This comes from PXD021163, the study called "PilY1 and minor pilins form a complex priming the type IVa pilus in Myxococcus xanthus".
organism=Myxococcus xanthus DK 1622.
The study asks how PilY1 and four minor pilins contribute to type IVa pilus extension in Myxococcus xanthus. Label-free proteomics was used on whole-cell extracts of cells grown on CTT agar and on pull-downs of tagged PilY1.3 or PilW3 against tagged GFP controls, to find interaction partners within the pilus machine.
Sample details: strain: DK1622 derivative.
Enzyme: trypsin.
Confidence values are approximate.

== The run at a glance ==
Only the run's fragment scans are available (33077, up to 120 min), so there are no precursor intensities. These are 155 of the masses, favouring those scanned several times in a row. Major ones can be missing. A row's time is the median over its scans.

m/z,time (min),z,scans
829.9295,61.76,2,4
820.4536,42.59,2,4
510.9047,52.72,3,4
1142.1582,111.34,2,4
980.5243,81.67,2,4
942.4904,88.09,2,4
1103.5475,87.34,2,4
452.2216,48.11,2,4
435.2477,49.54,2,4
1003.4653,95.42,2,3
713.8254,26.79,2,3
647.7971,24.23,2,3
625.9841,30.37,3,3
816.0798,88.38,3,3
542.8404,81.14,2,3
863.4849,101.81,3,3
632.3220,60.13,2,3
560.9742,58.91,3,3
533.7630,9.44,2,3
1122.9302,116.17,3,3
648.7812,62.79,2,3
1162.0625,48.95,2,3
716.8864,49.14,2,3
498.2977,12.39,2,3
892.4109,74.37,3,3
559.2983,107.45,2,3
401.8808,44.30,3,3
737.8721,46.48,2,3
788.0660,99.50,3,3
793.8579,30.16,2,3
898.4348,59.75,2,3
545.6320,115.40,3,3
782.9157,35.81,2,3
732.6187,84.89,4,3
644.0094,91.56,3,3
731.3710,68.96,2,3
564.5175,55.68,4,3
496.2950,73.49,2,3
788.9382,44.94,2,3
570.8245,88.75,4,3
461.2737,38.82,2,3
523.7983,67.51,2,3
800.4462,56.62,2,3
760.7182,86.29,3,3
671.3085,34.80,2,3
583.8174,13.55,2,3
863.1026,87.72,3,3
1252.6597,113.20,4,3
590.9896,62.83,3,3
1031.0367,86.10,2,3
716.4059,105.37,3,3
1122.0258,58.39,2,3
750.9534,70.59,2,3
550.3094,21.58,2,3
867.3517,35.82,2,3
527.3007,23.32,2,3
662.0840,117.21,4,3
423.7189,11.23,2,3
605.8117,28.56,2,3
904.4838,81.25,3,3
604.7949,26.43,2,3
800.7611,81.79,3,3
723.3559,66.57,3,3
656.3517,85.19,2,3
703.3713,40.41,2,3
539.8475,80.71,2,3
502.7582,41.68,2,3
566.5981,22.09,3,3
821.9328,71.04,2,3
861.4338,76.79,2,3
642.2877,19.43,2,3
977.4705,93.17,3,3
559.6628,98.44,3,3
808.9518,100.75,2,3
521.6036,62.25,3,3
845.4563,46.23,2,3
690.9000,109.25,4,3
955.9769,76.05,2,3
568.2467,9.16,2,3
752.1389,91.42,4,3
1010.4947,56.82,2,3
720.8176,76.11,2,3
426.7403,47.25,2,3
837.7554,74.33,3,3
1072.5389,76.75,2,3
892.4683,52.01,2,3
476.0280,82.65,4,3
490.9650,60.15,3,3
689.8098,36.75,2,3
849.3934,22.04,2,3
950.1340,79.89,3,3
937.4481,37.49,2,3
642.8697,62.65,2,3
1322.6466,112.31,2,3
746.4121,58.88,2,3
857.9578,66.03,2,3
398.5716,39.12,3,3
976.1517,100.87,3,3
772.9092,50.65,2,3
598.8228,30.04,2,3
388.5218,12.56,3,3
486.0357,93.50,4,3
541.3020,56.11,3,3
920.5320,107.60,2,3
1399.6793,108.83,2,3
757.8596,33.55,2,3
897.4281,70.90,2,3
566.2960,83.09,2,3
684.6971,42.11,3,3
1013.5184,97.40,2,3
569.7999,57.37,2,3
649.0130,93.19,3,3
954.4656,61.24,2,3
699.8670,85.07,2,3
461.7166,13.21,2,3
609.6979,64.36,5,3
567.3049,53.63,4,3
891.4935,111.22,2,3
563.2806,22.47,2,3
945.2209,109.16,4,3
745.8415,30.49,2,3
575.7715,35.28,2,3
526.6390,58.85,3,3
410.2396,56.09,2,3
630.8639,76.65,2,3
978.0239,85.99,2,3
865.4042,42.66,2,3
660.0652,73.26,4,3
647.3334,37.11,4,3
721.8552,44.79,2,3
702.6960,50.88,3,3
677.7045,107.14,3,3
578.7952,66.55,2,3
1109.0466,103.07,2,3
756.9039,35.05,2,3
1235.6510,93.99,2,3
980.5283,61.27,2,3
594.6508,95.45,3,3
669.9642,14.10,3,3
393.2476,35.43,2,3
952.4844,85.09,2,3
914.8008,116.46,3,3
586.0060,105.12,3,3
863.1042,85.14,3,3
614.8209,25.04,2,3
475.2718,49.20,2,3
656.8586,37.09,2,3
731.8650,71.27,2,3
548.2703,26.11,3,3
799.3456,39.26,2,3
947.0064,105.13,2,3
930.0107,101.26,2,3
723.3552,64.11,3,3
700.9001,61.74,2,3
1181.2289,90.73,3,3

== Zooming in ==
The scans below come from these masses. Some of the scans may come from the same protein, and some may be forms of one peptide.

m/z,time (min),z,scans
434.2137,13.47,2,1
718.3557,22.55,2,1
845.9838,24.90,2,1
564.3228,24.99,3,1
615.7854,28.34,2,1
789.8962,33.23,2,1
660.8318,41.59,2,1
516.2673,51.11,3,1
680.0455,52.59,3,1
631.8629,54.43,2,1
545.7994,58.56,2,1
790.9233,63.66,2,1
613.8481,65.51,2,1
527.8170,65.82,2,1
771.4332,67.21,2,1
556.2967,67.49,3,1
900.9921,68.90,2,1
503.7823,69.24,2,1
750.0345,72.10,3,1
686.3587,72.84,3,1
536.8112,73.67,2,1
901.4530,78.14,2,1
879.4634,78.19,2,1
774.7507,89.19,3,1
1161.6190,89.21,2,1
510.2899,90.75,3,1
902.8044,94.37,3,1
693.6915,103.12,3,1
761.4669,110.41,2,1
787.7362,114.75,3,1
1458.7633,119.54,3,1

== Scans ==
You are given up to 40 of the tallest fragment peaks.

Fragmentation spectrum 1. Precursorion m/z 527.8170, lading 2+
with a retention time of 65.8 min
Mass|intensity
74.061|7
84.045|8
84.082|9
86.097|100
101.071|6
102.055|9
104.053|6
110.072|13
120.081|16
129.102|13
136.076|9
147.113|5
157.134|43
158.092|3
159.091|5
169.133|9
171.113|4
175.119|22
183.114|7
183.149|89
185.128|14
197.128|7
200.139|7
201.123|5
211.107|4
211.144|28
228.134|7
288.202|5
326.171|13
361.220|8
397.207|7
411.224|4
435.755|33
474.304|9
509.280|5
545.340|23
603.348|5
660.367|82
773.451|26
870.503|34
Ions assigned:
- imm L/I, 86.097
- internal LP-CO, 183.149
- y6, 660.367
- a2, 157.134
- y8, 870.503
- y8²⁺, 435.755
- internal LP, 211.144
- y7, 773.451
- y5, 545.340
- y1, 175.119
- b2, 185.128
- internal PID, 326.171
- y4, 474.304
- y3, 361.220
- internal LS-H2O, 183.114
- internal PIDA, 397.207
- internal LS, 201.123
- y1-NH3, 158.092
ID: ALPIDALSVR
Chance of being right: 99%
From: PatA-like N-terminal domain-containing protein (MXAN_2693, Q1D8W3)

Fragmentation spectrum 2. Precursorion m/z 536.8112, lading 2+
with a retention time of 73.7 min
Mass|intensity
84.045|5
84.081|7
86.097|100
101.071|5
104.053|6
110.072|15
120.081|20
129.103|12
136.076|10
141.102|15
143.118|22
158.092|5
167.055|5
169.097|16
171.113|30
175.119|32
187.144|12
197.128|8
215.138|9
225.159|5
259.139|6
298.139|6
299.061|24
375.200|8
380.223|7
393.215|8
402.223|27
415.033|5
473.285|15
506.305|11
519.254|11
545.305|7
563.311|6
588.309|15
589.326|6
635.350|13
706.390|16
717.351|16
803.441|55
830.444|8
Ions assigned:
- imm L/I, 86.097
- y7, 803.441
- y1, 175.119
- b2, 171.113
- y7²⁺, 402.223
- a2, 143.118
- imm F, 120.081
- internal PA, 169.097
- y6, 706.390
- internal PA-CO, 141.102
- y5, 635.350
- y4, 506.305
- y7-H2O²⁺, 393.215
- internal VP, 197.128
- internal PAE, 298.139
- imm E-H2O, 84.045
- y1-NH3, 158.092
ID: GLVPAEIFAR
Chance of being right: 99%
From: Sporulation stage II protein D amidase enhancer LytB N-terminal domain-containing protein (BHS09_14715, A0AAE6KSE2)

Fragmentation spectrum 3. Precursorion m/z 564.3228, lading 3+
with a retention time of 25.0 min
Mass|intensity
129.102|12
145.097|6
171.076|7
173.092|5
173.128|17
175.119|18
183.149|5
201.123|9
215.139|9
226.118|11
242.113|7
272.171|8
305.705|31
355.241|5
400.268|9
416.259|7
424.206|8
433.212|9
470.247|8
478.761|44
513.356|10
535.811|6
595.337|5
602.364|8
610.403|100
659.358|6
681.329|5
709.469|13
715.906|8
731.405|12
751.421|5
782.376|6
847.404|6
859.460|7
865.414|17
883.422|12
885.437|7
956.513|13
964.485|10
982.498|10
Ions assigned:
- y5, 610.403
- y5²⁺, 305.705
- y1, 175.119
- b9-H2O, 865.414
- a2, 173.128
- y6, 709.469
- b9, 883.422
- b10-H2O, 964.485
- b10, 982.498
- y4, 513.356
- y3, 400.268
- b9-H2O²⁺, 433.212
- b2, 201.123
- y2, 272.171
- b8, 782.376
- b7, 681.329
- y6²⁺, 355.241
ID: TVTHGQGTTVVPLKPR
Chance of being right: 99%
From: Ferric siderophore ABC transporter periplasmic ferric siderophore-binding protein (MXAN_0687, Q1DEG8)

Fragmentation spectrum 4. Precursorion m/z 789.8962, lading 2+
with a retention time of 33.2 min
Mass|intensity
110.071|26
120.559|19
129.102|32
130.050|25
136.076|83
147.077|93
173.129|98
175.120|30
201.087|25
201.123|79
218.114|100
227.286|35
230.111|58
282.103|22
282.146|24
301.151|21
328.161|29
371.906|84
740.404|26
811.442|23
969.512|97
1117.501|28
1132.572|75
Ions assigned:
- y2, 218.114
- b9, 969.512
- y1, 147.077
- imm Y, 136.076
- b10, 1132.572
- internal TQ, 230.111
- y3-H2O, 328.161
- b6, 740.404
- y2-NH3, 201.087
- y1-NH3, 130.050
- b7, 811.442
- internal TQA, 301.151
ID: QLRDQVASAYTQAQ
Chance of being right: 90%
From: Ferric siderophore ABC transporter periplasmic ferric siderophore-binding protein (MXAN_0687, Q1DEG8)

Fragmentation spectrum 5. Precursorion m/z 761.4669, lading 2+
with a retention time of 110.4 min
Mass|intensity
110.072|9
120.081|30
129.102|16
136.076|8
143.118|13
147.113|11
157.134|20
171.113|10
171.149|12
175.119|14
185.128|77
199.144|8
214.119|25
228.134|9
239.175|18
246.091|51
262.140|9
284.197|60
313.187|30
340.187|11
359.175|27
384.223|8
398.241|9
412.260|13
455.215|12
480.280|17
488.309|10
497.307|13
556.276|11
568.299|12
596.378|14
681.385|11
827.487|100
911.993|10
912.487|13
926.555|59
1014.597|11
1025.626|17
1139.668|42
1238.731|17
Ions assigned:
- y7, 827.487
- b2, 185.128
- b3, 284.197
- y8, 926.555
- y10, 1139.668
- internal VVN, 313.187
- internal VN, 214.119
- a2, 157.134
- b5-NH3, 480.280
- y11, 1238.731
- y9, 1025.626
- y1-H2O, 129.102
- b6, 596.378
- b5, 497.307
- internal AV-CO, 143.118
- internal PLEDL, 568.299
- internal PLED, 455.215
- internal VV-CO, 171.149
- y1, 147.113
- internal PLEDLL, 681.385
- internal PLE, 340.187
- internal AV, 171.113
- y4, 488.309
- internal VV, 199.144
- internal AVVN, 384.223
ID: LAVVNVVPLEDLLK
Chance of being right: 99%
From: Sporulation stage II protein D amidase enhancer LytB N-terminal domain-containing protein (BHS09_14715, A0AAE6KSE2)

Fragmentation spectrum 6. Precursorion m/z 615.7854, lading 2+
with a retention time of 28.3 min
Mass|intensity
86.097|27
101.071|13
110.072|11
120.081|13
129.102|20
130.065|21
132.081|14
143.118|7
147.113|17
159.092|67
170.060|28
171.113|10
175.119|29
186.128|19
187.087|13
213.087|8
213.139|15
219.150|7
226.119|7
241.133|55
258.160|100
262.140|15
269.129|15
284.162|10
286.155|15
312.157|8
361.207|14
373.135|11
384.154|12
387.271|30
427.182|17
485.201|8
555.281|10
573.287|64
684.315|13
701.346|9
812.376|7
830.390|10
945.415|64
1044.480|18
Ions assigned:
- a2, 258.160
- imm W, 159.092
- y8, 945.415
- y5, 573.287
- y1-H2O, 129.102
- y9, 1044.480
- internal PDVD, 427.182
- y1, 147.113
- b2, 286.155
- y2, 262.140
- y3, 361.207
- y6-NH3, 684.315
- imm Q, 101.071
- internal DEQ, 373.135
- y7, 830.390
- y5-H2O, 555.281
- y6, 701.346
- internal PDV, 312.157
- internal PD, 213.087
- y7-H2O, 812.376
- internal QP, 226.119
ID: WVDEQPDVDK
Chance of being right: 99%
From: PatA-like N-terminal domain-containing protein (MXAN_2693, Q1D8W3)

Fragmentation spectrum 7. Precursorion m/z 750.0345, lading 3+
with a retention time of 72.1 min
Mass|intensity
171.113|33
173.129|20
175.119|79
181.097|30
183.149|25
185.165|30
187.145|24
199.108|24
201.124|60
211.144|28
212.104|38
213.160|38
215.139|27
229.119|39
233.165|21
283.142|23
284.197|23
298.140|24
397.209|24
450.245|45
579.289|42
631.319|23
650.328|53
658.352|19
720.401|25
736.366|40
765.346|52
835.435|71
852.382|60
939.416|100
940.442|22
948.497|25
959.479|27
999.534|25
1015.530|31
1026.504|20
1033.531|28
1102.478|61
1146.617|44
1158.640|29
Ions assigned:
- y9, 939.416
- y1, 175.119
- b7, 835.435
- y10, 1102.478
- internal EV-CO, 201.124
- y8, 852.382
- y6, 650.328
- y7, 765.346
- y4, 450.245
- b10, 1146.617
- y5, 579.289
- b6, 736.366
- internal EV, 229.119
- internal PT-CO, 171.113
- b9-H2O, 1015.530
- internal PT-H2O, 181.097
- b9, 1033.531
- internal TL, 215.139
- internal PAEV, 397.209
- internal PT, 199.108
- internal TL-CO, 187.145
- internal PAE, 298.140
ID: KFYPAEVPTLYSSDAEGAFR
Chance of being right: 99%
From: ATPase, histidine kinase-, DNA gyrase B-, and HSP90-like domain protein (MXAN_1393, Q1DCH3)

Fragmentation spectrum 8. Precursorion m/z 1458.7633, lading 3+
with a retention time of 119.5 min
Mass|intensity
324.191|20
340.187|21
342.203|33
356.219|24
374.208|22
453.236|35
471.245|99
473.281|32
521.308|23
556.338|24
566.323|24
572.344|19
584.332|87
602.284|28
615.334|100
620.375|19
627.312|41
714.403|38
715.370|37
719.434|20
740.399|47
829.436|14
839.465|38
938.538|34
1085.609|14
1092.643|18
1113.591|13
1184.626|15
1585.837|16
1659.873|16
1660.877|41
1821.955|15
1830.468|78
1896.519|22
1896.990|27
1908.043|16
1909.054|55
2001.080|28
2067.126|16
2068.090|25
Ions assigned:
- y5, 615.334
- b4, 471.245
- b5, 584.332
- y35²⁺, 1830.468
- y32²⁺, 1660.877
- y6, 714.403
- b6, 715.370
- b4-H2O, 453.236
- b3, 342.203
- y19, 2001.080
- b5-H2O, 566.323
- internal IEL, 356.219
- a5, 556.338
- internal PEL, 340.187
- b3-H2O, 324.191
- y11, 1184.626
- b35-H2O²⁺, 1821.955
- y7, 829.436
- y10, 1113.591
ID: EVIELMPELPAAATELVESITHPGHLADLIAANVDVPIEEK
Chance of being right: 90%

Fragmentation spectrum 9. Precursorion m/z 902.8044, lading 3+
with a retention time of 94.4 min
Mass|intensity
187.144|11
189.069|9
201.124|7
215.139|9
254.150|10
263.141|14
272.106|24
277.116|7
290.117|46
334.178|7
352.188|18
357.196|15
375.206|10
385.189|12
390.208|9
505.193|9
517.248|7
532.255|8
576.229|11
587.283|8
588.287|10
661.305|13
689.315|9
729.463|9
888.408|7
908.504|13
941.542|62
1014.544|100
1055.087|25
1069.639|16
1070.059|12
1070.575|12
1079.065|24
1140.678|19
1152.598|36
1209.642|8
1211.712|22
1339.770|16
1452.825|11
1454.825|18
Ions assigned:
- y19²⁺, 1014.544
- y9, 941.542
- b3, 290.117
- y21²⁺, 1152.598
- y20²⁺, 1079.065
- b3-H2O, 272.106
- y12, 1211.712
- y11, 1140.678
- y13, 1339.770
- y10, 1069.639
- y17²⁺, 908.504
- b6-H2O, 661.305
- y20-H2O²⁺, 1070.059
- b4-H2O, 385.189
- internal PDYEA, 576.229
- internal TL-CO, 187.144
- b2, 189.069
- y7, 729.463
- y4, 390.208
- internal TL, 215.139
- internal EPDY, 505.193
- internal PDYEAL, 689.315
- b5-H2O, 532.255
ID: MGTLFEPDYEALQAAKPDLIITGGR
Chance of being right: 90%
From: Ferric siderophore ABC transporter periplasmic ferric siderophore-binding protein (MXAN_0687, Q1DEG8)

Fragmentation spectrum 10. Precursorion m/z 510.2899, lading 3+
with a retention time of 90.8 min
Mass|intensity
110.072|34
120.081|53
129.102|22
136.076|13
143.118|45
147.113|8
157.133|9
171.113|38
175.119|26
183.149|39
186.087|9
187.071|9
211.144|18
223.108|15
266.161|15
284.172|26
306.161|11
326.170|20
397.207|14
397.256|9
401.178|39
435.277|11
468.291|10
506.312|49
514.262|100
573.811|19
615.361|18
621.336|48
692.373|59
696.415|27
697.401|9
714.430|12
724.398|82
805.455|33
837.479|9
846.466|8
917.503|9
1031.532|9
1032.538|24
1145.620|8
Ions assigned:
- b4, 514.262
- b6, 724.398
- y6, 692.373
- imm F, 120.081
- y4, 506.312
- y5, 621.336
- b3, 401.178
- internal IP-CO, 183.149
- y7, 805.455
- y1, 175.119
- internal DIP, 326.170
- internal IP, 211.144
- b5²⁺, 306.161
- b7, 837.479
- internal AD, 187.071
ID: REDIPLLADAFLR
Chance of being right: 99%
From: Sigma-54 dependent DNA-binding response regulator (MXAN_2516, Q1D9D8)

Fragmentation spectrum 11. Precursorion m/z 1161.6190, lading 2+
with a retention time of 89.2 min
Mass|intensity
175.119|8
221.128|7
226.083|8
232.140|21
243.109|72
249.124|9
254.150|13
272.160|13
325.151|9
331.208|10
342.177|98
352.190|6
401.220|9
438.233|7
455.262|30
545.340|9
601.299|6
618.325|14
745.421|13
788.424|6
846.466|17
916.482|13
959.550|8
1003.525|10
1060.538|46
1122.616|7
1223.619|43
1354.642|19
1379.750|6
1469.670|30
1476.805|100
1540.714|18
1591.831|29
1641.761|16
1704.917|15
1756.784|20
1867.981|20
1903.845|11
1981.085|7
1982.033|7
Ions assigned:
- y15, 1476.805
- b3, 342.177
- b2, 243.109
- b4, 455.262
- y16, 1591.831
- y18, 1867.981
- y9, 846.466
- y17, 1704.917
- b5, 618.325
- y8, 745.421
- internal PGV, 254.150
- b3-NH3, 325.151
- b2-NH3, 226.083
- y10, 959.550
- y11, 1122.616
- b4-NH3, 438.233
- b5-NH3, 601.299
- y14, 1379.750
ID: NQVIYLDPGVTYLTGGGIQSVK
Chance of being right: 99%
From: Ferric siderophore ABC transporter periplasmic ferric siderophore-binding protein (MXAN_0687, Q1DEG8)
Looks chimeric with: GITFFDTADMYGSGANETLVGR (2+, m/z 1161.54): y1 175.119, y2 232.140, b3 272.160, y3 331.208, y5 545.340, y7 788.424, y9 916.482, y11 1060.538, y13 1354.642, y14 1469.670, y15 1540.714, y16 1641.761, y17 1756.784, y18 1903.845

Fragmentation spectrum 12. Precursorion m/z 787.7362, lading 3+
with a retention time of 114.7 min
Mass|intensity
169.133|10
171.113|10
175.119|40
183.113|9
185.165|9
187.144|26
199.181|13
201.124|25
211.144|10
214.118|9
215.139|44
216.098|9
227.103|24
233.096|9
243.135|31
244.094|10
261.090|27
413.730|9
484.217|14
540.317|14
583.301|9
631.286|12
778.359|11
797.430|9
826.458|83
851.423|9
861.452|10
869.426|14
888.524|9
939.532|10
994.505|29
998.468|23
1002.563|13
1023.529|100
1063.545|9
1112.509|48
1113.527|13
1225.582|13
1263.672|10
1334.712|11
Ions assigned:
- y8, 1023.529
- b10, 1112.509
- b9, 998.468
- internal PEWA, 484.217
- y4, 540.317
- b8, 869.426
- b11, 1225.582
- internal PEWAF, 631.286
- internal PEWAFF, 778.359
- b8-H2O, 851.423
- y6, 797.430
ID: HMLLSESAENLLPEWAFFVK
Chance of being right: 90%
From: ATPase, histidine kinase-, DNA gyrase B-, and HSP90-like domain protein (MXAN_1393, Q1DCH3)

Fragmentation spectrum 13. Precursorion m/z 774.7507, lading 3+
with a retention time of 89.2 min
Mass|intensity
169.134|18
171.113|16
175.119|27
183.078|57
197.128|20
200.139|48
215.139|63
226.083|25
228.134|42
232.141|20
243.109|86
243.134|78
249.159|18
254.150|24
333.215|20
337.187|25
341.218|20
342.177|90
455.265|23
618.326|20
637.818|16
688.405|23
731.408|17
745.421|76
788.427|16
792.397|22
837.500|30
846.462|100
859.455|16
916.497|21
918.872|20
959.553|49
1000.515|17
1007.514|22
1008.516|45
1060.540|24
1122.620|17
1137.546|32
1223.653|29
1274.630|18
Same neutral mass as scan 11, in a different charge state and at about the same time. Recurring here: that scan's b2, b3, b4, b5, y8, y9, y10 and y11.
Ions assigned:
- y9, 846.462
- b3, 342.177
- b2, 243.109
- y8, 745.421
- internal LT, 215.139
- y10, 959.553
- internal QV-CO, 200.139
- internal QV, 228.134
- y12, 1223.653
- b2-NH3, 226.083
- internal PGV, 254.150
- b4, 455.265
- y7, 688.405
- internal QVI, 341.218
- b5, 618.326
- internal LT-H2O, 197.128
- y3, 333.215
- b9, 1000.515
- y11, 1122.620
- b6, 731.408
- internal GI, 171.113
ID: NQVIYLDPGVTYLTGGGIQSVK
Chance of being right: 99%
From: Ferric siderophore ABC transporter periplasmic ferric siderophore-binding protein (MXAN_0687, Q1DEG8)

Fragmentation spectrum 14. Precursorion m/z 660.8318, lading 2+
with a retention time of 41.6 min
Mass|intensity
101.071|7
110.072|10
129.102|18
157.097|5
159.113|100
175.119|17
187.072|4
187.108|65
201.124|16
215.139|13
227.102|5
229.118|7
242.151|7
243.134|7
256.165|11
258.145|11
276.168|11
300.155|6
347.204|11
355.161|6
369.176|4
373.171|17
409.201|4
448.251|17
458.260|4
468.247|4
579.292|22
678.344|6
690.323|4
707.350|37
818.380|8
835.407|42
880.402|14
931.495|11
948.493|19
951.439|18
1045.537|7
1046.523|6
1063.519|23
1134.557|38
Ions assigned:
- a2, 159.113
- b2, 187.108
- y7, 835.407
- y10, 1134.557
- y6, 707.350
- y9, 1063.519
- y5, 579.292
- y8, 948.493
- b4, 373.171
- y4, 448.251
- y1, 175.119
- internal DL-CO, 201.124
- y3, 347.204
- b3, 258.145
- y2, 276.168
- y7-NH3, 818.380
- imm Q, 101.071
- internal DL, 229.118
- internal LQ, 242.151
- b4-H2O, 355.161
- internal ADL, 300.155
- internal AD, 187.072
- y6-NH3, 690.323
- b5-H2O, 468.247
- y7-H2O²⁺, 409.201
ID: SVADLQQMTATR
Chance of being right: 99%
From: Ferric siderophore ABC transporter periplasmic ferric siderophore-binding protein (MXAN_0687, Q1DEG8)

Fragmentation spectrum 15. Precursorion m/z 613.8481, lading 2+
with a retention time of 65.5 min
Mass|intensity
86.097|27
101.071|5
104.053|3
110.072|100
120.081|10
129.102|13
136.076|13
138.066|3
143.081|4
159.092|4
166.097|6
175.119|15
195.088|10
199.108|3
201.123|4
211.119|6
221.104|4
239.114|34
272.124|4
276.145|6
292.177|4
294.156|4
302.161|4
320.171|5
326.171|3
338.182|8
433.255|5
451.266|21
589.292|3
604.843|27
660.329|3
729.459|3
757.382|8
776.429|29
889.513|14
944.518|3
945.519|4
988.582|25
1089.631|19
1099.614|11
Ions assigned:
- imm H, 110.072
- b2, 239.114
- b7, 776.429
- imm L/I, 86.097
- precursor-H2O²⁺, 604.843
- y8, 988.582
- b4, 451.266
- y9, 1089.631
- y1, 175.119
- y7, 889.513
- imm Y, 136.076
- b3, 338.182
- a2, 211.119
- b4-H2O, 433.255
- b3-H2O, 320.171
- internal TV, 201.123
- b2-H2O, 221.104
- internal PLD, 326.171
ID: HTVLPLDYLR
Chance of being right: 99%
From: 3-oxoacyl-(Acyl-carrier-protein) synthase (MXAN_0853, Q1DE09)

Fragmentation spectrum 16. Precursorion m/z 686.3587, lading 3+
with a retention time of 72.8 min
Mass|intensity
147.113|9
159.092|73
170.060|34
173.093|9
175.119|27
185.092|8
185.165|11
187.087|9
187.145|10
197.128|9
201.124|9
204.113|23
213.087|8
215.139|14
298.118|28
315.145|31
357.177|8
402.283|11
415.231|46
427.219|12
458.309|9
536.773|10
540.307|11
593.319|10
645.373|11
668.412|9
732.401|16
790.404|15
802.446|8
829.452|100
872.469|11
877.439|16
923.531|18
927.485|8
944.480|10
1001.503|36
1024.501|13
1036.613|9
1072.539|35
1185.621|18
Ions assigned:
- y8, 829.452
- imm W, 159.092
- y8²⁺, 415.231
- y10, 1001.503
- y11, 1072.539
- b2, 315.145
- b2-NH3, 298.118
- y1, 175.119
- y12, 1185.621
- y7, 732.401
- internal LT, 215.139
- y3, 402.283
- y6, 645.373
- y9, 944.480
- y11²⁺, 536.773
- y12²⁺, 593.319
- internal LT-CO, 187.145
- internal LT-H2O, 197.128
- y18-NH3²⁺, 927.485
- internal PS, 185.092
- internal LAGD, 357.177
- internal DP, 213.087
ID: WQLTETLLAGDPSGADKVR
Chance of being right: 99%
From: 3-oxoacyl-(Acyl-carrier-protein) synthase (MXAN_0853, Q1DE09)

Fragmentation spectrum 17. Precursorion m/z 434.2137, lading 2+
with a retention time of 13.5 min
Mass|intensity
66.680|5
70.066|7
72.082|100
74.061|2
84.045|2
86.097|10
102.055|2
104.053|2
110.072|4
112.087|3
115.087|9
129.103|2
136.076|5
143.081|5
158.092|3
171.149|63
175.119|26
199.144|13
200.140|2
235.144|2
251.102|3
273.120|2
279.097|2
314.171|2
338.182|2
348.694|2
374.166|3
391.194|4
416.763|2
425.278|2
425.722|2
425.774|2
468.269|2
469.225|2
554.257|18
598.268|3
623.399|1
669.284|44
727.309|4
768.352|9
Ions assigned:
- imm V, 72.082
- a2, 171.149
- y5, 669.284
- y1, 175.119
- y4, 554.257
- b2, 199.144
- y6, 768.352
- imm Y, 136.076
- y3, 391.194
- imm R-NH3, 112.087
- internal DY-CO, 251.102
- y1-NH3, 158.092
- y3-NH3, 374.166
- b3, 314.171
- imm T, 74.061
- y2-NH3, 273.120
- internal DY, 279.097
ID: VVDYTDR
Chance of being right: 99%
From: 3-oxoacyl-(Acyl-carrier-protein) synthase (MXAN_0853, Q1DE09)

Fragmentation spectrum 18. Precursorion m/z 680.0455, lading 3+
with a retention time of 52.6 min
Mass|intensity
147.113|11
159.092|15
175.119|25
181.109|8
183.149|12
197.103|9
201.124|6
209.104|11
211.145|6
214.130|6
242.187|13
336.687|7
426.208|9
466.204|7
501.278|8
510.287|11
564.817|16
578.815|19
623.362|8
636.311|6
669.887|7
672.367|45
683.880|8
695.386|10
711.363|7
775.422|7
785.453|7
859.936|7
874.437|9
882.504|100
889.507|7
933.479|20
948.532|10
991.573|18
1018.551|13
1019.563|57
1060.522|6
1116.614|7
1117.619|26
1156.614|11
Ions assigned:
- y8, 882.504
- b11, 1019.563
- y6, 672.367
- y1, 175.119
- b12²⁺, 578.815
- a11, 991.573
- internal PL-CO, 183.149
- b11²⁺, 510.287
- b12, 1156.614
- internal AH, 209.104
- b10, 948.532
- b7, 695.386
- b2-NH3, 197.103
- b4, 426.208
- b11-H2O²⁺, 501.278
- internal AH-CO, 181.109
- b14²⁺, 683.880
- y6²⁺, 336.687
- y7, 785.453
- internal PL, 211.145
- b2, 214.130
- internal SL, 201.124
ID: GRPDVIGPVGAHPLPASLER
Chance of being right: 90%
From: Sporulation stage II protein D amidase enhancer LytB N-terminal domain-containing protein (BHS09_14715, A0AAE6KSE2)

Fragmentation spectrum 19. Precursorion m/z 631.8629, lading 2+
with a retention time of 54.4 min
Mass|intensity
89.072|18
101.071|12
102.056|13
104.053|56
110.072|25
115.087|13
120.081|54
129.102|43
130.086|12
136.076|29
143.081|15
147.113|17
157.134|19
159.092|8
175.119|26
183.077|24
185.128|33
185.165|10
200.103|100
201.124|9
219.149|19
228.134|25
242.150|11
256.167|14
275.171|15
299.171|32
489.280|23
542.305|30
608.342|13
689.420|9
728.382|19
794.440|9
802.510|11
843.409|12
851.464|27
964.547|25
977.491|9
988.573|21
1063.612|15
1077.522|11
Ions assigned:
- b2, 200.103
- y1-H2O, 129.102
- b3, 299.171
- imm Y, 136.076
- y9, 851.464
- y10, 964.547
- b2-NH3, 183.077
- y1, 147.113
- y11, 1063.612
- y3, 275.171
- y6, 608.342
- imm Q, 101.071
- y1-NH3, 130.086
- internal GIA, 242.150
- y8, 794.440
ID: AQVLGSVYGIAGK
Chance of being right: 90%
From: Sporulation stage II protein D amidase enhancer LytB N-terminal domain-containing protein (BHS09_14715, A0AAE6KSE2)

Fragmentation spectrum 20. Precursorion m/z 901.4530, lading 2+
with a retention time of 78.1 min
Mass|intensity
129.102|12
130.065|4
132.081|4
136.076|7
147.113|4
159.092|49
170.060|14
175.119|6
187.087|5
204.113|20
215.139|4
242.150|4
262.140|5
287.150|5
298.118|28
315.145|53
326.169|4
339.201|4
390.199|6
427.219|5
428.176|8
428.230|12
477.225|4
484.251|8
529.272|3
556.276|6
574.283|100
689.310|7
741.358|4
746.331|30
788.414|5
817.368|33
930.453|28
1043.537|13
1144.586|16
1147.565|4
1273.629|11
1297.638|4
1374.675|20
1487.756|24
Against scan 16, this peptide measures about 255.16 Da lighter. Shared peaks include scan 16's b2. Moved by the same mass: scan 16's y8 to 574.283 (y6 here), y9 to 689.310 (y7 here), y10 to 746.331 (y8 here), y11 to 817.368 (y9 here), y12 to 930.453 (y10 here).
Ions assigned:
- y6, 574.283
- b2, 315.145
- imm W, 159.092
- y9, 817.368
- y8, 746.331
- b2-NH3, 298.118
- y10, 930.453
- y15, 1487.756
- y14, 1374.675
- y12, 1144.586
- y11, 1043.537
- b3, 428.230
- y1-H2O, 129.102
- y13, 1273.629
- internal PSGAD, 428.176
- y7, 689.310
- y6-H2O, 556.276
- y4, 390.199
- a2, 287.150
- y2, 262.140
- internal QL, 242.150
- y5, 477.225
- y1, 147.113
- b6-H2O, 741.358
- internal LT, 215.139
- b4, 529.272
ID: WQLTETLLAGDPSGADK
Chance of being right: 99%
From: 3-oxoacyl-(Acyl-carrier-protein) synthase (MXAN_0853, Q1DE09)

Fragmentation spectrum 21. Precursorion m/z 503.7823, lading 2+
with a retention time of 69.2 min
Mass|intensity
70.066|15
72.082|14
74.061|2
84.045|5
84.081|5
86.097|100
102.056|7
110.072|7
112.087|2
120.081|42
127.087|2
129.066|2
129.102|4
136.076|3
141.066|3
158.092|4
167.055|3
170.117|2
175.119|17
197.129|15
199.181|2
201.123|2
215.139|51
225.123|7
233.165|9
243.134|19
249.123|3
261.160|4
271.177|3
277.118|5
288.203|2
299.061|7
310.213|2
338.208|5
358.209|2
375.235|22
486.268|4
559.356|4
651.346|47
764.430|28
Ions assigned:
- imm L/I, 86.097
- a2, 215.139
- y5, 651.346
- imm F, 120.081
- y6, 764.430
- y3, 375.235
- b2, 243.134
- y1, 175.119
- internal LF-CO, 233.165
- a1, 102.056
- b2-H2O, 225.123
- b3-H2O, 338.208
- internal FE, 277.118
- imm E-H2O, 84.045
- y1-NH3, 158.092
- y4-H2O, 486.268
- internal LF, 261.160
- internal FE-CO, 249.123
- y2-NH3, 271.177
- y3-NH3, 358.209
- y2, 288.203
- imm R-NH3, 112.087
- internal SL, 201.123
ID: ELLFESLR
Chance of being right: 99%
From: PatA-like N-terminal domain-containing protein (MXAN_2693, Q1D8W3)

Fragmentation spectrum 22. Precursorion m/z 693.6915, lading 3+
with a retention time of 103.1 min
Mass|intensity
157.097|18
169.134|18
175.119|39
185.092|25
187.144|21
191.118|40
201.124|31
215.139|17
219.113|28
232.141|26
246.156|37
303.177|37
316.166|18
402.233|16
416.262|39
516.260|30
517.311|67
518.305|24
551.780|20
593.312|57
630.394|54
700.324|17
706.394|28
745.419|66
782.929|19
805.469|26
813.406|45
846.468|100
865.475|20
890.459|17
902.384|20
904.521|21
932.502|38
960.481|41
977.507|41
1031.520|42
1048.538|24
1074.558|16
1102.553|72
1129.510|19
Ions assigned:
- y8, 846.468
- b10, 1102.553
- y5, 517.311
- y7, 745.419
- y6, 630.394
- b7, 813.406
- b9, 1031.520
- y9, 977.507
- b8, 960.481
- internal FA-CO, 191.118
- y4, 416.262
- y1, 175.119
- y3, 303.177
- a2, 201.124
- b9²⁺, 516.260
- internal FA, 219.113
- y2, 232.141
- y10, 1048.538
- internal LT-CO, 187.144
- b10²⁺, 551.780
- internal LT, 215.139
- b6, 700.324
- a10, 1074.558
ID: DLGREELFAAMTDLTIAGR
Chance of being right: 99%
From: PatA-like N-terminal domain-containing protein (MXAN_2693, Q1D8W3)
Looks chimeric with: IGFHTDAC(+57.02)LGGFVLPFAMK (3+, m/z 694.35): y5 593.312, y6 706.394, y7 805.469, b8 902.384, b11 1129.510

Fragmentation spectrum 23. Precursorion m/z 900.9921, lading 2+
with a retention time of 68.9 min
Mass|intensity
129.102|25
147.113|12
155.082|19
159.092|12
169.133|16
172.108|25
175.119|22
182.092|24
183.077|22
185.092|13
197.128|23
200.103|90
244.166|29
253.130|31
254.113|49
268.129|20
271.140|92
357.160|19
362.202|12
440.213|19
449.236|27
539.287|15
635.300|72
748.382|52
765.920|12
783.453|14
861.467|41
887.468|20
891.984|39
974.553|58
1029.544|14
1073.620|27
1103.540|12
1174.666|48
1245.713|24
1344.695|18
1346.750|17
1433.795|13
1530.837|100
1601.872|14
Ions assigned:
- y16, 1530.837
- b3, 271.140
- b2, 200.103
- y7, 635.300
- y10, 974.553
- y8, 748.382
- b3-NH3, 254.113
- y12, 1174.666
- y9, 861.467
- precursor-H2O²⁺, 891.984
- b3-H2O, 253.130
- y11, 1073.620
- y5, 449.236
- y1-H2O, 129.102
- a2, 172.108
- y13, 1245.713
- b2-H2O, 182.092
- b2-NH3, 183.077
- y14, 1346.750
- y17, 1601.872
- internal PS, 185.092
- y15, 1433.795
- y4, 362.202
- y1, 147.113
- y16²⁺, 765.920
ID: QAAPSTATVLLLGESGTGK
Chance of being right: 99%
From: Sigma-54 dependent DNA-binding response regulator (MXAN_2516, Q1D9D8)

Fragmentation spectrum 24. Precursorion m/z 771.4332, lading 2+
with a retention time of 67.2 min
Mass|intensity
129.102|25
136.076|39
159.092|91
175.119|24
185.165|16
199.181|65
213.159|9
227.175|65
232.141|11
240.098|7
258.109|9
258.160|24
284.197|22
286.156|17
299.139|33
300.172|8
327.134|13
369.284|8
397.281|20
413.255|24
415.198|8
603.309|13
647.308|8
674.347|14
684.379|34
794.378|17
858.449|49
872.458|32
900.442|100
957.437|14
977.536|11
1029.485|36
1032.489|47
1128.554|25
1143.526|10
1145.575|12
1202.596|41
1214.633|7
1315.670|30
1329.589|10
Ions assigned:
- a2, 199.181
- b2, 227.175
- y9, 1032.489
- y11, 1202.596
- y6, 684.379
- y8, 872.458
- y12, 1315.670
- y10-NH3, 1128.554
- y1, 175.119
- internal ILG, 284.197
- b4, 397.281
- y10, 1145.575
- y2, 232.141
- a4, 369.284
ID: IILGLC(+57.02)TSPQNLGR
Chance of being right: 90%
From: PatA-like N-terminal domain-containing protein (MXAN_2693, Q1D8W3)
Looks chimeric with: LLWVEPEAPTTER (2+, m/z 770.90): b3 413.255, y5 603.309, y6 674.347, y8 900.442, y9 1029.485

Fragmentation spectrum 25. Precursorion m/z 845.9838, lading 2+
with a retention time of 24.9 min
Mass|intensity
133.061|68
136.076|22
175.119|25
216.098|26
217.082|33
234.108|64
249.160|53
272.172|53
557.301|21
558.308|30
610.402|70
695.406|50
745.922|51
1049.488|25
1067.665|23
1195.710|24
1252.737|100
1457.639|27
The same neutral mass as scan 3, in a different charge state and at about the same time. Recurring here: that scan's y1, y2 and y5.
Ions assigned:
- y12, 1252.737
- y5, 610.402
- y2, 272.172
- y14²⁺, 745.922
- y13²⁺, 695.406
- y1, 175.119
- y11, 1195.710
- y10, 1067.665
ID: TVTHGQGTTVVPLKPR
Chance of being right: 99%
From: Ferric siderophore ABC transporter periplasmic ferric siderophore-binding protein (MXAN_0687, Q1DEG8)

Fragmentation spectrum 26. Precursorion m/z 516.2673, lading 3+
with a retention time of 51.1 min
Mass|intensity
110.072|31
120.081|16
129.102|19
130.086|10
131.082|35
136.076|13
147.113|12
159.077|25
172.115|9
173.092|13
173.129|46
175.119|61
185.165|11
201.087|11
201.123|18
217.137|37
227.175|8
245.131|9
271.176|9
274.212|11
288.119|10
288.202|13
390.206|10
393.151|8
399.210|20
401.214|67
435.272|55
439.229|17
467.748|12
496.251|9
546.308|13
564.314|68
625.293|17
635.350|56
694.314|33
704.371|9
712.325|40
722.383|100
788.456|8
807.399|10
Ions assigned:
- y6, 722.383
- y4, 564.314
- y1, 175.119
- y5, 635.350
- y3, 435.272
- internal SL-CO, 173.129
- b7, 712.325
- internal SA-CO, 131.082
- b7-H2O, 694.314
- imm H, 110.072
- internal SA, 159.077
- internal SL, 201.123
- b6, 625.293
- b4, 439.229
- imm F, 120.081
- y2, 288.202
- internal AE-CO, 173.092
- y4-H2O, 546.308
- internal AE, 201.087
- internal SAE, 288.119
- b8-H2O, 807.399
- y6-H2O, 704.371
- y2-NH3, 271.176
- b5, 496.251
ID: TSLHGESISAEFIR
Chance of being right: 99%
From: Ferric siderophore ABC transporter periplasmic ferric siderophore-binding protein (MXAN_0687, Q1DEG8)

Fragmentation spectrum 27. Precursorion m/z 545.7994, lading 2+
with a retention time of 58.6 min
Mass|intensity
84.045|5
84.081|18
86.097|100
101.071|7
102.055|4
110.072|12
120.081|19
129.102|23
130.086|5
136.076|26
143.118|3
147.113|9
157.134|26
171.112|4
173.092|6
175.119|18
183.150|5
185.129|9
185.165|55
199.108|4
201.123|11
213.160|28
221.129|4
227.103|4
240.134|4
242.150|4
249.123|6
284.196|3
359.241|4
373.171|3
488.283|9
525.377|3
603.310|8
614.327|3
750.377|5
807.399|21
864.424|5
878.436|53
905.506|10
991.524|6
Ions assigned:
- imm L/I, 86.097
- a2, 185.165
- y8, 878.436
- b2, 213.160
- internal LA-CO, 157.134
- y7, 807.399
- imm F, 120.081
- y1, 175.119
- b5, 488.283
- internal LA, 185.129
- b6, 603.310
- y9, 991.524
- imm E-H2O, 84.045
- y6, 750.377
- y3, 359.241
- imm E, 102.055
- internal LAG, 242.150
- b3, 284.196
ID: VLAGFDELAR
Chance of being right: 99%
From: PatA-like N-terminal domain-containing protein (MXAN_2693, Q1D8W3)

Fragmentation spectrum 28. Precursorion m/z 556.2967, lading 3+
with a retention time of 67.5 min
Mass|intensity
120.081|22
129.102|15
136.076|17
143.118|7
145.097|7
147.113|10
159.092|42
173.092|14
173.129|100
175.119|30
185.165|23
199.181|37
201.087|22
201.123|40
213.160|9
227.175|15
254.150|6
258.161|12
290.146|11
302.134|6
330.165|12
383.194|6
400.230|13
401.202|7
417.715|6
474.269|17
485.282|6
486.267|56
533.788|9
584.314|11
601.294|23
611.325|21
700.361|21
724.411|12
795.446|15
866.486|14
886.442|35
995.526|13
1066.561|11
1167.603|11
Ions assigned:
- a2, 173.129
- b2, 201.123
- y1, 175.119
- internal EA, 201.087
- y5, 611.325
- y4, 474.269
- y7, 795.446
- y8, 866.486
- internal TA, 173.092
- y9, 995.526
- y6, 724.411
- b3, 330.165
- y11²⁺, 584.314
- y10, 1066.561
- y11, 1167.603
- y10²⁺, 533.788
- b4, 401.202
- internal TA-CO, 145.097
- b4-H2O, 383.194
- internal TAE, 302.134
ID: SLEAVTAEAALHGLER
Chance of being right: 99%
From: SAM-dependent methyltransferase (MXAN_0579, Q1DES6)

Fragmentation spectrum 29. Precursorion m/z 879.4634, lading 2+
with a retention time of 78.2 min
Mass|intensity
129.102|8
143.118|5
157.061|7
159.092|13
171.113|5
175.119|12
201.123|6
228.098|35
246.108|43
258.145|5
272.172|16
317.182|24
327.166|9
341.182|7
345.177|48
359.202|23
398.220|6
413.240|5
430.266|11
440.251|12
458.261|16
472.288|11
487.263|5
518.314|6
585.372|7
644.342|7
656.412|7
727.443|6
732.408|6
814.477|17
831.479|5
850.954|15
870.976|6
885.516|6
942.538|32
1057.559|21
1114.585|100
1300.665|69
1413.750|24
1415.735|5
Ions assigned:
- y12, 1114.585
- y13, 1300.665
- b4, 345.177
- b3, 246.108
- b3-H2O, 228.098
- y10, 942.538
- a4, 317.182
- y14, 1413.750
- y3, 359.202
- y11, 1057.559
- y8, 814.477
- y2, 272.172
- b5, 458.261
- imm W, 159.092
- b5-H2O, 440.251
- y1, 175.119
- y4, 472.288
- a5, 430.266
- b4-H2O, 327.166
- y6, 656.412
- b2-H2O, 157.061
- b6, 644.342
- y5, 585.372
- y7, 727.443
- y9, 885.516
- internal LS, 201.123
- internal SAV, 258.145
- internal AV, 171.113
- internal AV-CO, 143.118
ID: SSAVLWGDGASAAILSPR
Chance of being right: 99%
From: 3-oxoacyl-(Acyl-carrier-protein) synthase (MXAN_0853, Q1DE09)

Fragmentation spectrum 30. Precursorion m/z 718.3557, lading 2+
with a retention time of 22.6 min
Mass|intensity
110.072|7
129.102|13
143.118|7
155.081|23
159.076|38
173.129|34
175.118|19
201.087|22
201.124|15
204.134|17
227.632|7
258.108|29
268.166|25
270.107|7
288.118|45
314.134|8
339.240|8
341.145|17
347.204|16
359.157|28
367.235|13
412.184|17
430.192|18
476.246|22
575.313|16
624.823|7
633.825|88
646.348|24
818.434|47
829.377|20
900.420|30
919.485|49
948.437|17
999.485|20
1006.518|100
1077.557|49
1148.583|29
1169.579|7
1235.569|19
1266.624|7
Ions assigned:
- y10, 1006.518
- y9, 919.485
- y11, 1077.557
- y8, 818.434
- b3, 288.118
- b2, 159.076
- y12, 1148.583
- internal GEA, 258.108
- b4, 359.157
- y6, 646.348
- internal EA, 201.087
- y4, 476.246
- y1, 175.118
- b5, 430.192
- b4-H2O, 341.145
- b5-H2O, 412.184
- y3, 347.204
- y5, 575.313
- b3-H2O, 270.107
ID: TGEAASTTAAVEATR
Chance of being right: 99%
From: Sporulation stage II protein D amidase enhancer LytB N-terminal domain-containing protein (BHS09_14715, A0AAE6KSE2)
Looks chimeric with: AVPGLVASQHSGEGK (2+, m/z 718.88): y2 204.134, b3 268.166, y8 829.377, y9 900.420, y10 999.485

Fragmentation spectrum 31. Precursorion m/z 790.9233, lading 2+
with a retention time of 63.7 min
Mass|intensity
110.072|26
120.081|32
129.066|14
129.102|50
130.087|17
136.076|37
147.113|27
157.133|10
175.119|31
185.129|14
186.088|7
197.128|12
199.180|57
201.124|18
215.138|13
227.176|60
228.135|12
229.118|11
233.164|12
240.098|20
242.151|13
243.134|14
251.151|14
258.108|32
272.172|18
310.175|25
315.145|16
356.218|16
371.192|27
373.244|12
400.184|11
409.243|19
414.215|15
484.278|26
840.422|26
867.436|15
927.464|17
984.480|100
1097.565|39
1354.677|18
Ions assigned:
- y10, 984.480
- b2, 227.176
- a2, 199.180
- y1-H2O, 129.102
- y11, 1097.565
- imm Y, 136.076
- internal EQ, 258.108
- internal LEQ, 371.192
- y1, 147.113
- b4, 484.278
- y8, 840.422
- y2, 310.175
- internal EQ-H2O, 240.098
- y3, 409.243
- y13, 1354.677
- y9, 927.464
- y1-NH3, 130.087
- b3, 356.218
- internal LE, 243.134
- internal LE-CO, 215.138
- internal QL, 242.151
ID: ILEQLGSGGMSVVYK
Chance of being right: 99%
From: Serine/threonine protein kinase (MXAN_4017, Q1D576)

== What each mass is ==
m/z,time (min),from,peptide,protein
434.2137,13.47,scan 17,VVDYTDR,3-oxoacyl-(Acyl-carrier-protein) synthase (Q1DE09)
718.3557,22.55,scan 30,TGEAASTTAAVEATR,Sporulation stage II protein D amidase enhancer LytB N-terminal domain-containing protein (A0AAE6KSE2)
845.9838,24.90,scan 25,TVTHGQGTTVVPLKPR,Ferric siderophore ABC transporter periplasmic ferric siderophore-binding protein (Q1DEG8)
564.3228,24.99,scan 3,TVTHGQGTTVVPLKPR,Ferric siderophore ABC transporter periplasmic ferric siderophore-binding protein (Q1DEG8)
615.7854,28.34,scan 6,WVDEQPDVDK,PatA-like N-terminal domain-containing protein (Q1D8W3)
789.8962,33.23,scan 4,QLRDQVASAYTQAQ,Ferric siderophore ABC transporter periplasmic ferric siderophore-binding protein (Q1DEG8)
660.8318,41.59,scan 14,SVADLQQMTATR,Ferric siderophore ABC transporter periplasmic ferric siderophore-binding protein (Q1DEG8)
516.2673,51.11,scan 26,TSLHGESISAEFIR,Ferric siderophore ABC transporter periplasmic ferric siderophore-binding protein (Q1DEG8)
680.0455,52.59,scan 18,GRPDVIGPVGAHPLPASLER,Sporulation stage II protein D amidase enhancer LytB N-terminal domain-containing protein (A0AAE6KSE2)
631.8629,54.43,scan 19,AQVLGSVYGIAGK,Sporulation stage II protein D amidase enhancer LytB N-terminal domain-containing protein (A0AAE6KSE2)
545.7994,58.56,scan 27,VLAGFDELAR,PatA-like N-terminal domain-containing protein (Q1D8W3)
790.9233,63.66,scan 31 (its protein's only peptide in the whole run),ILEQLGSGGMSVVYK,Serine/threonine protein kinase (Q1D576) (rests on one peptide)
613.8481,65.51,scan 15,HTVLPLDYLR,3-oxoacyl-(Acyl-carrier-protein) synthase (Q1DE09)
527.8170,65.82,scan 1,ALPIDALSVR,PatA-like N-terminal domain-containing protein (Q1D8W3)
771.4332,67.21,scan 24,IILGLC(+57.02)TSPQNLGR,PatA-like N-terminal domain-containing protein (Q1D8W3)
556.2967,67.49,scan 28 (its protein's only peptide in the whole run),SLEAVTAEAALHGLER,SAM-dependent methyltransferase (Q1DES6) (rests on one peptide)
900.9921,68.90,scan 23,QAAPSTATVLLLGESGTGK,Sigma-54 dependent DNA-binding response regulator (Q1D9D8)
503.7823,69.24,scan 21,ELLFESLR,PatA-like N-terminal domain-containing protein (Q1D8W3)
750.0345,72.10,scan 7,KFYPAEVPTLYSSDAEGAFR,"ATPase, histidine kinase-, DNA gyrase B-, and HSP90-like domain protein (Q1DCH3)"
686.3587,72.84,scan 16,WQLTETLLAGDPSGADKVR,3-oxoacyl-(Acyl-carrier-protein) synthase (Q1DE09)
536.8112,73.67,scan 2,GLVPAEIFAR,Sporulation stage II protein D amidase enhancer LytB N-terminal domain-containing protein (A0AAE6KSE2)
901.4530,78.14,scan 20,WQLTETLLAGDPSGADK,3-oxoacyl-(Acyl-carrier-protein) synthase (Q1DE09)
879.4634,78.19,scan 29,SSAVLWGDGASAAILSPR,3-oxoacyl-(Acyl-carrier-protein) synthase (Q1DE09)
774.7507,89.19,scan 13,NQVIYLDPGVTYLTGGGIQSVK,Ferric siderophore ABC transporter periplasmic ferric siderophore-binding protein (Q1DEG8)
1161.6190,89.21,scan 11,NQVIYLDPGVTYLTGGGIQSVK,Ferric siderophore ABC transporter periplasmic ferric siderophore-binding protein (Q1DEG8)
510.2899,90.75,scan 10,REDIPLLADAFLR,Sigma-54 dependent DNA-binding response regulator (Q1D9D8)
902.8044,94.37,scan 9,MGTLFEPDYEALQAAKPDLIITGGR,Ferric siderophore ABC transporter periplasmic ferric siderophore-binding protein (Q1DEG8)
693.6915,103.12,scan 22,DLGREELFAAMTDLTIAGR,PatA-like N-terminal domain-containing protein (Q1D8W3)
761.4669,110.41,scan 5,LAVVNVVPLEDLLK,Sporulation stage II protein D amidase enhancer LytB N-terminal domain-containing protein (A0AAE6KSE2)
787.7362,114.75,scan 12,HMLLSESAENLLPEWAFFVK,"ATPase, histidine kinase-, DNA gyrase B-, and HSP90-like domain protein (Q1DCH3)"
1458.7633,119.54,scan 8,EVIELMPELPAAATELVESITHPGHLADLIAANVDVPIEEK,-

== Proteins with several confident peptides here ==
- Scans 1, 6, 21, 22, 24 and 27: 6 peptides of PatA-like N-terminal domain-containing protein (MXAN_2693, Q1D8W3). These scans cover residues 73-82, 102-120, 145-172 and 187-200 of its 361 residues.
- Scans 2, 5, 18, 19 and 30: 5 peptides of Sporulation stage II protein D amidase enhancer LytB N-terminal domain-containing protein (BHS09_14715, A0AAE6KSE2). These scans cover residues 244-256, 367-390, 435-449 and 490-509 of its 660 residues.
- Scans 3, 4, 9, 11, 13, 14, 25 and 26: 6 peptides of Ferric siderophore ABC transporter periplasmic ferric siderophore-binding protein (MXAN_0687, Q1DEG8). These scans cover residues 24-39, 82-106, 161-172, 212-225 and 266-301 of its 301 residues.
- Scans 7 and 12: 2 peptides of ATPase, histidine kinase-, DNA gyrase B-, and HSP90-like domain protein (MXAN_1393, Q1DCH3). These scans cover residues 277-296 and 487-506 of its 618 residues.
- Scans 10 and 23: 2 peptides of Sigma-54 dependent DNA-binding response regulator (MXAN_2516, Q1D9D8). These scans cover residues 162-180 and 321-333 of its 468 residues.
- Scans 15, 16, 17, 20 and 29: 5 peptides of 3-oxoacyl-(Acyl-carrier-protein) synthase (MXAN_0853, Q1DE09). These scans cover residues 42-51, 162-186 and 191-209 of its 334 residues.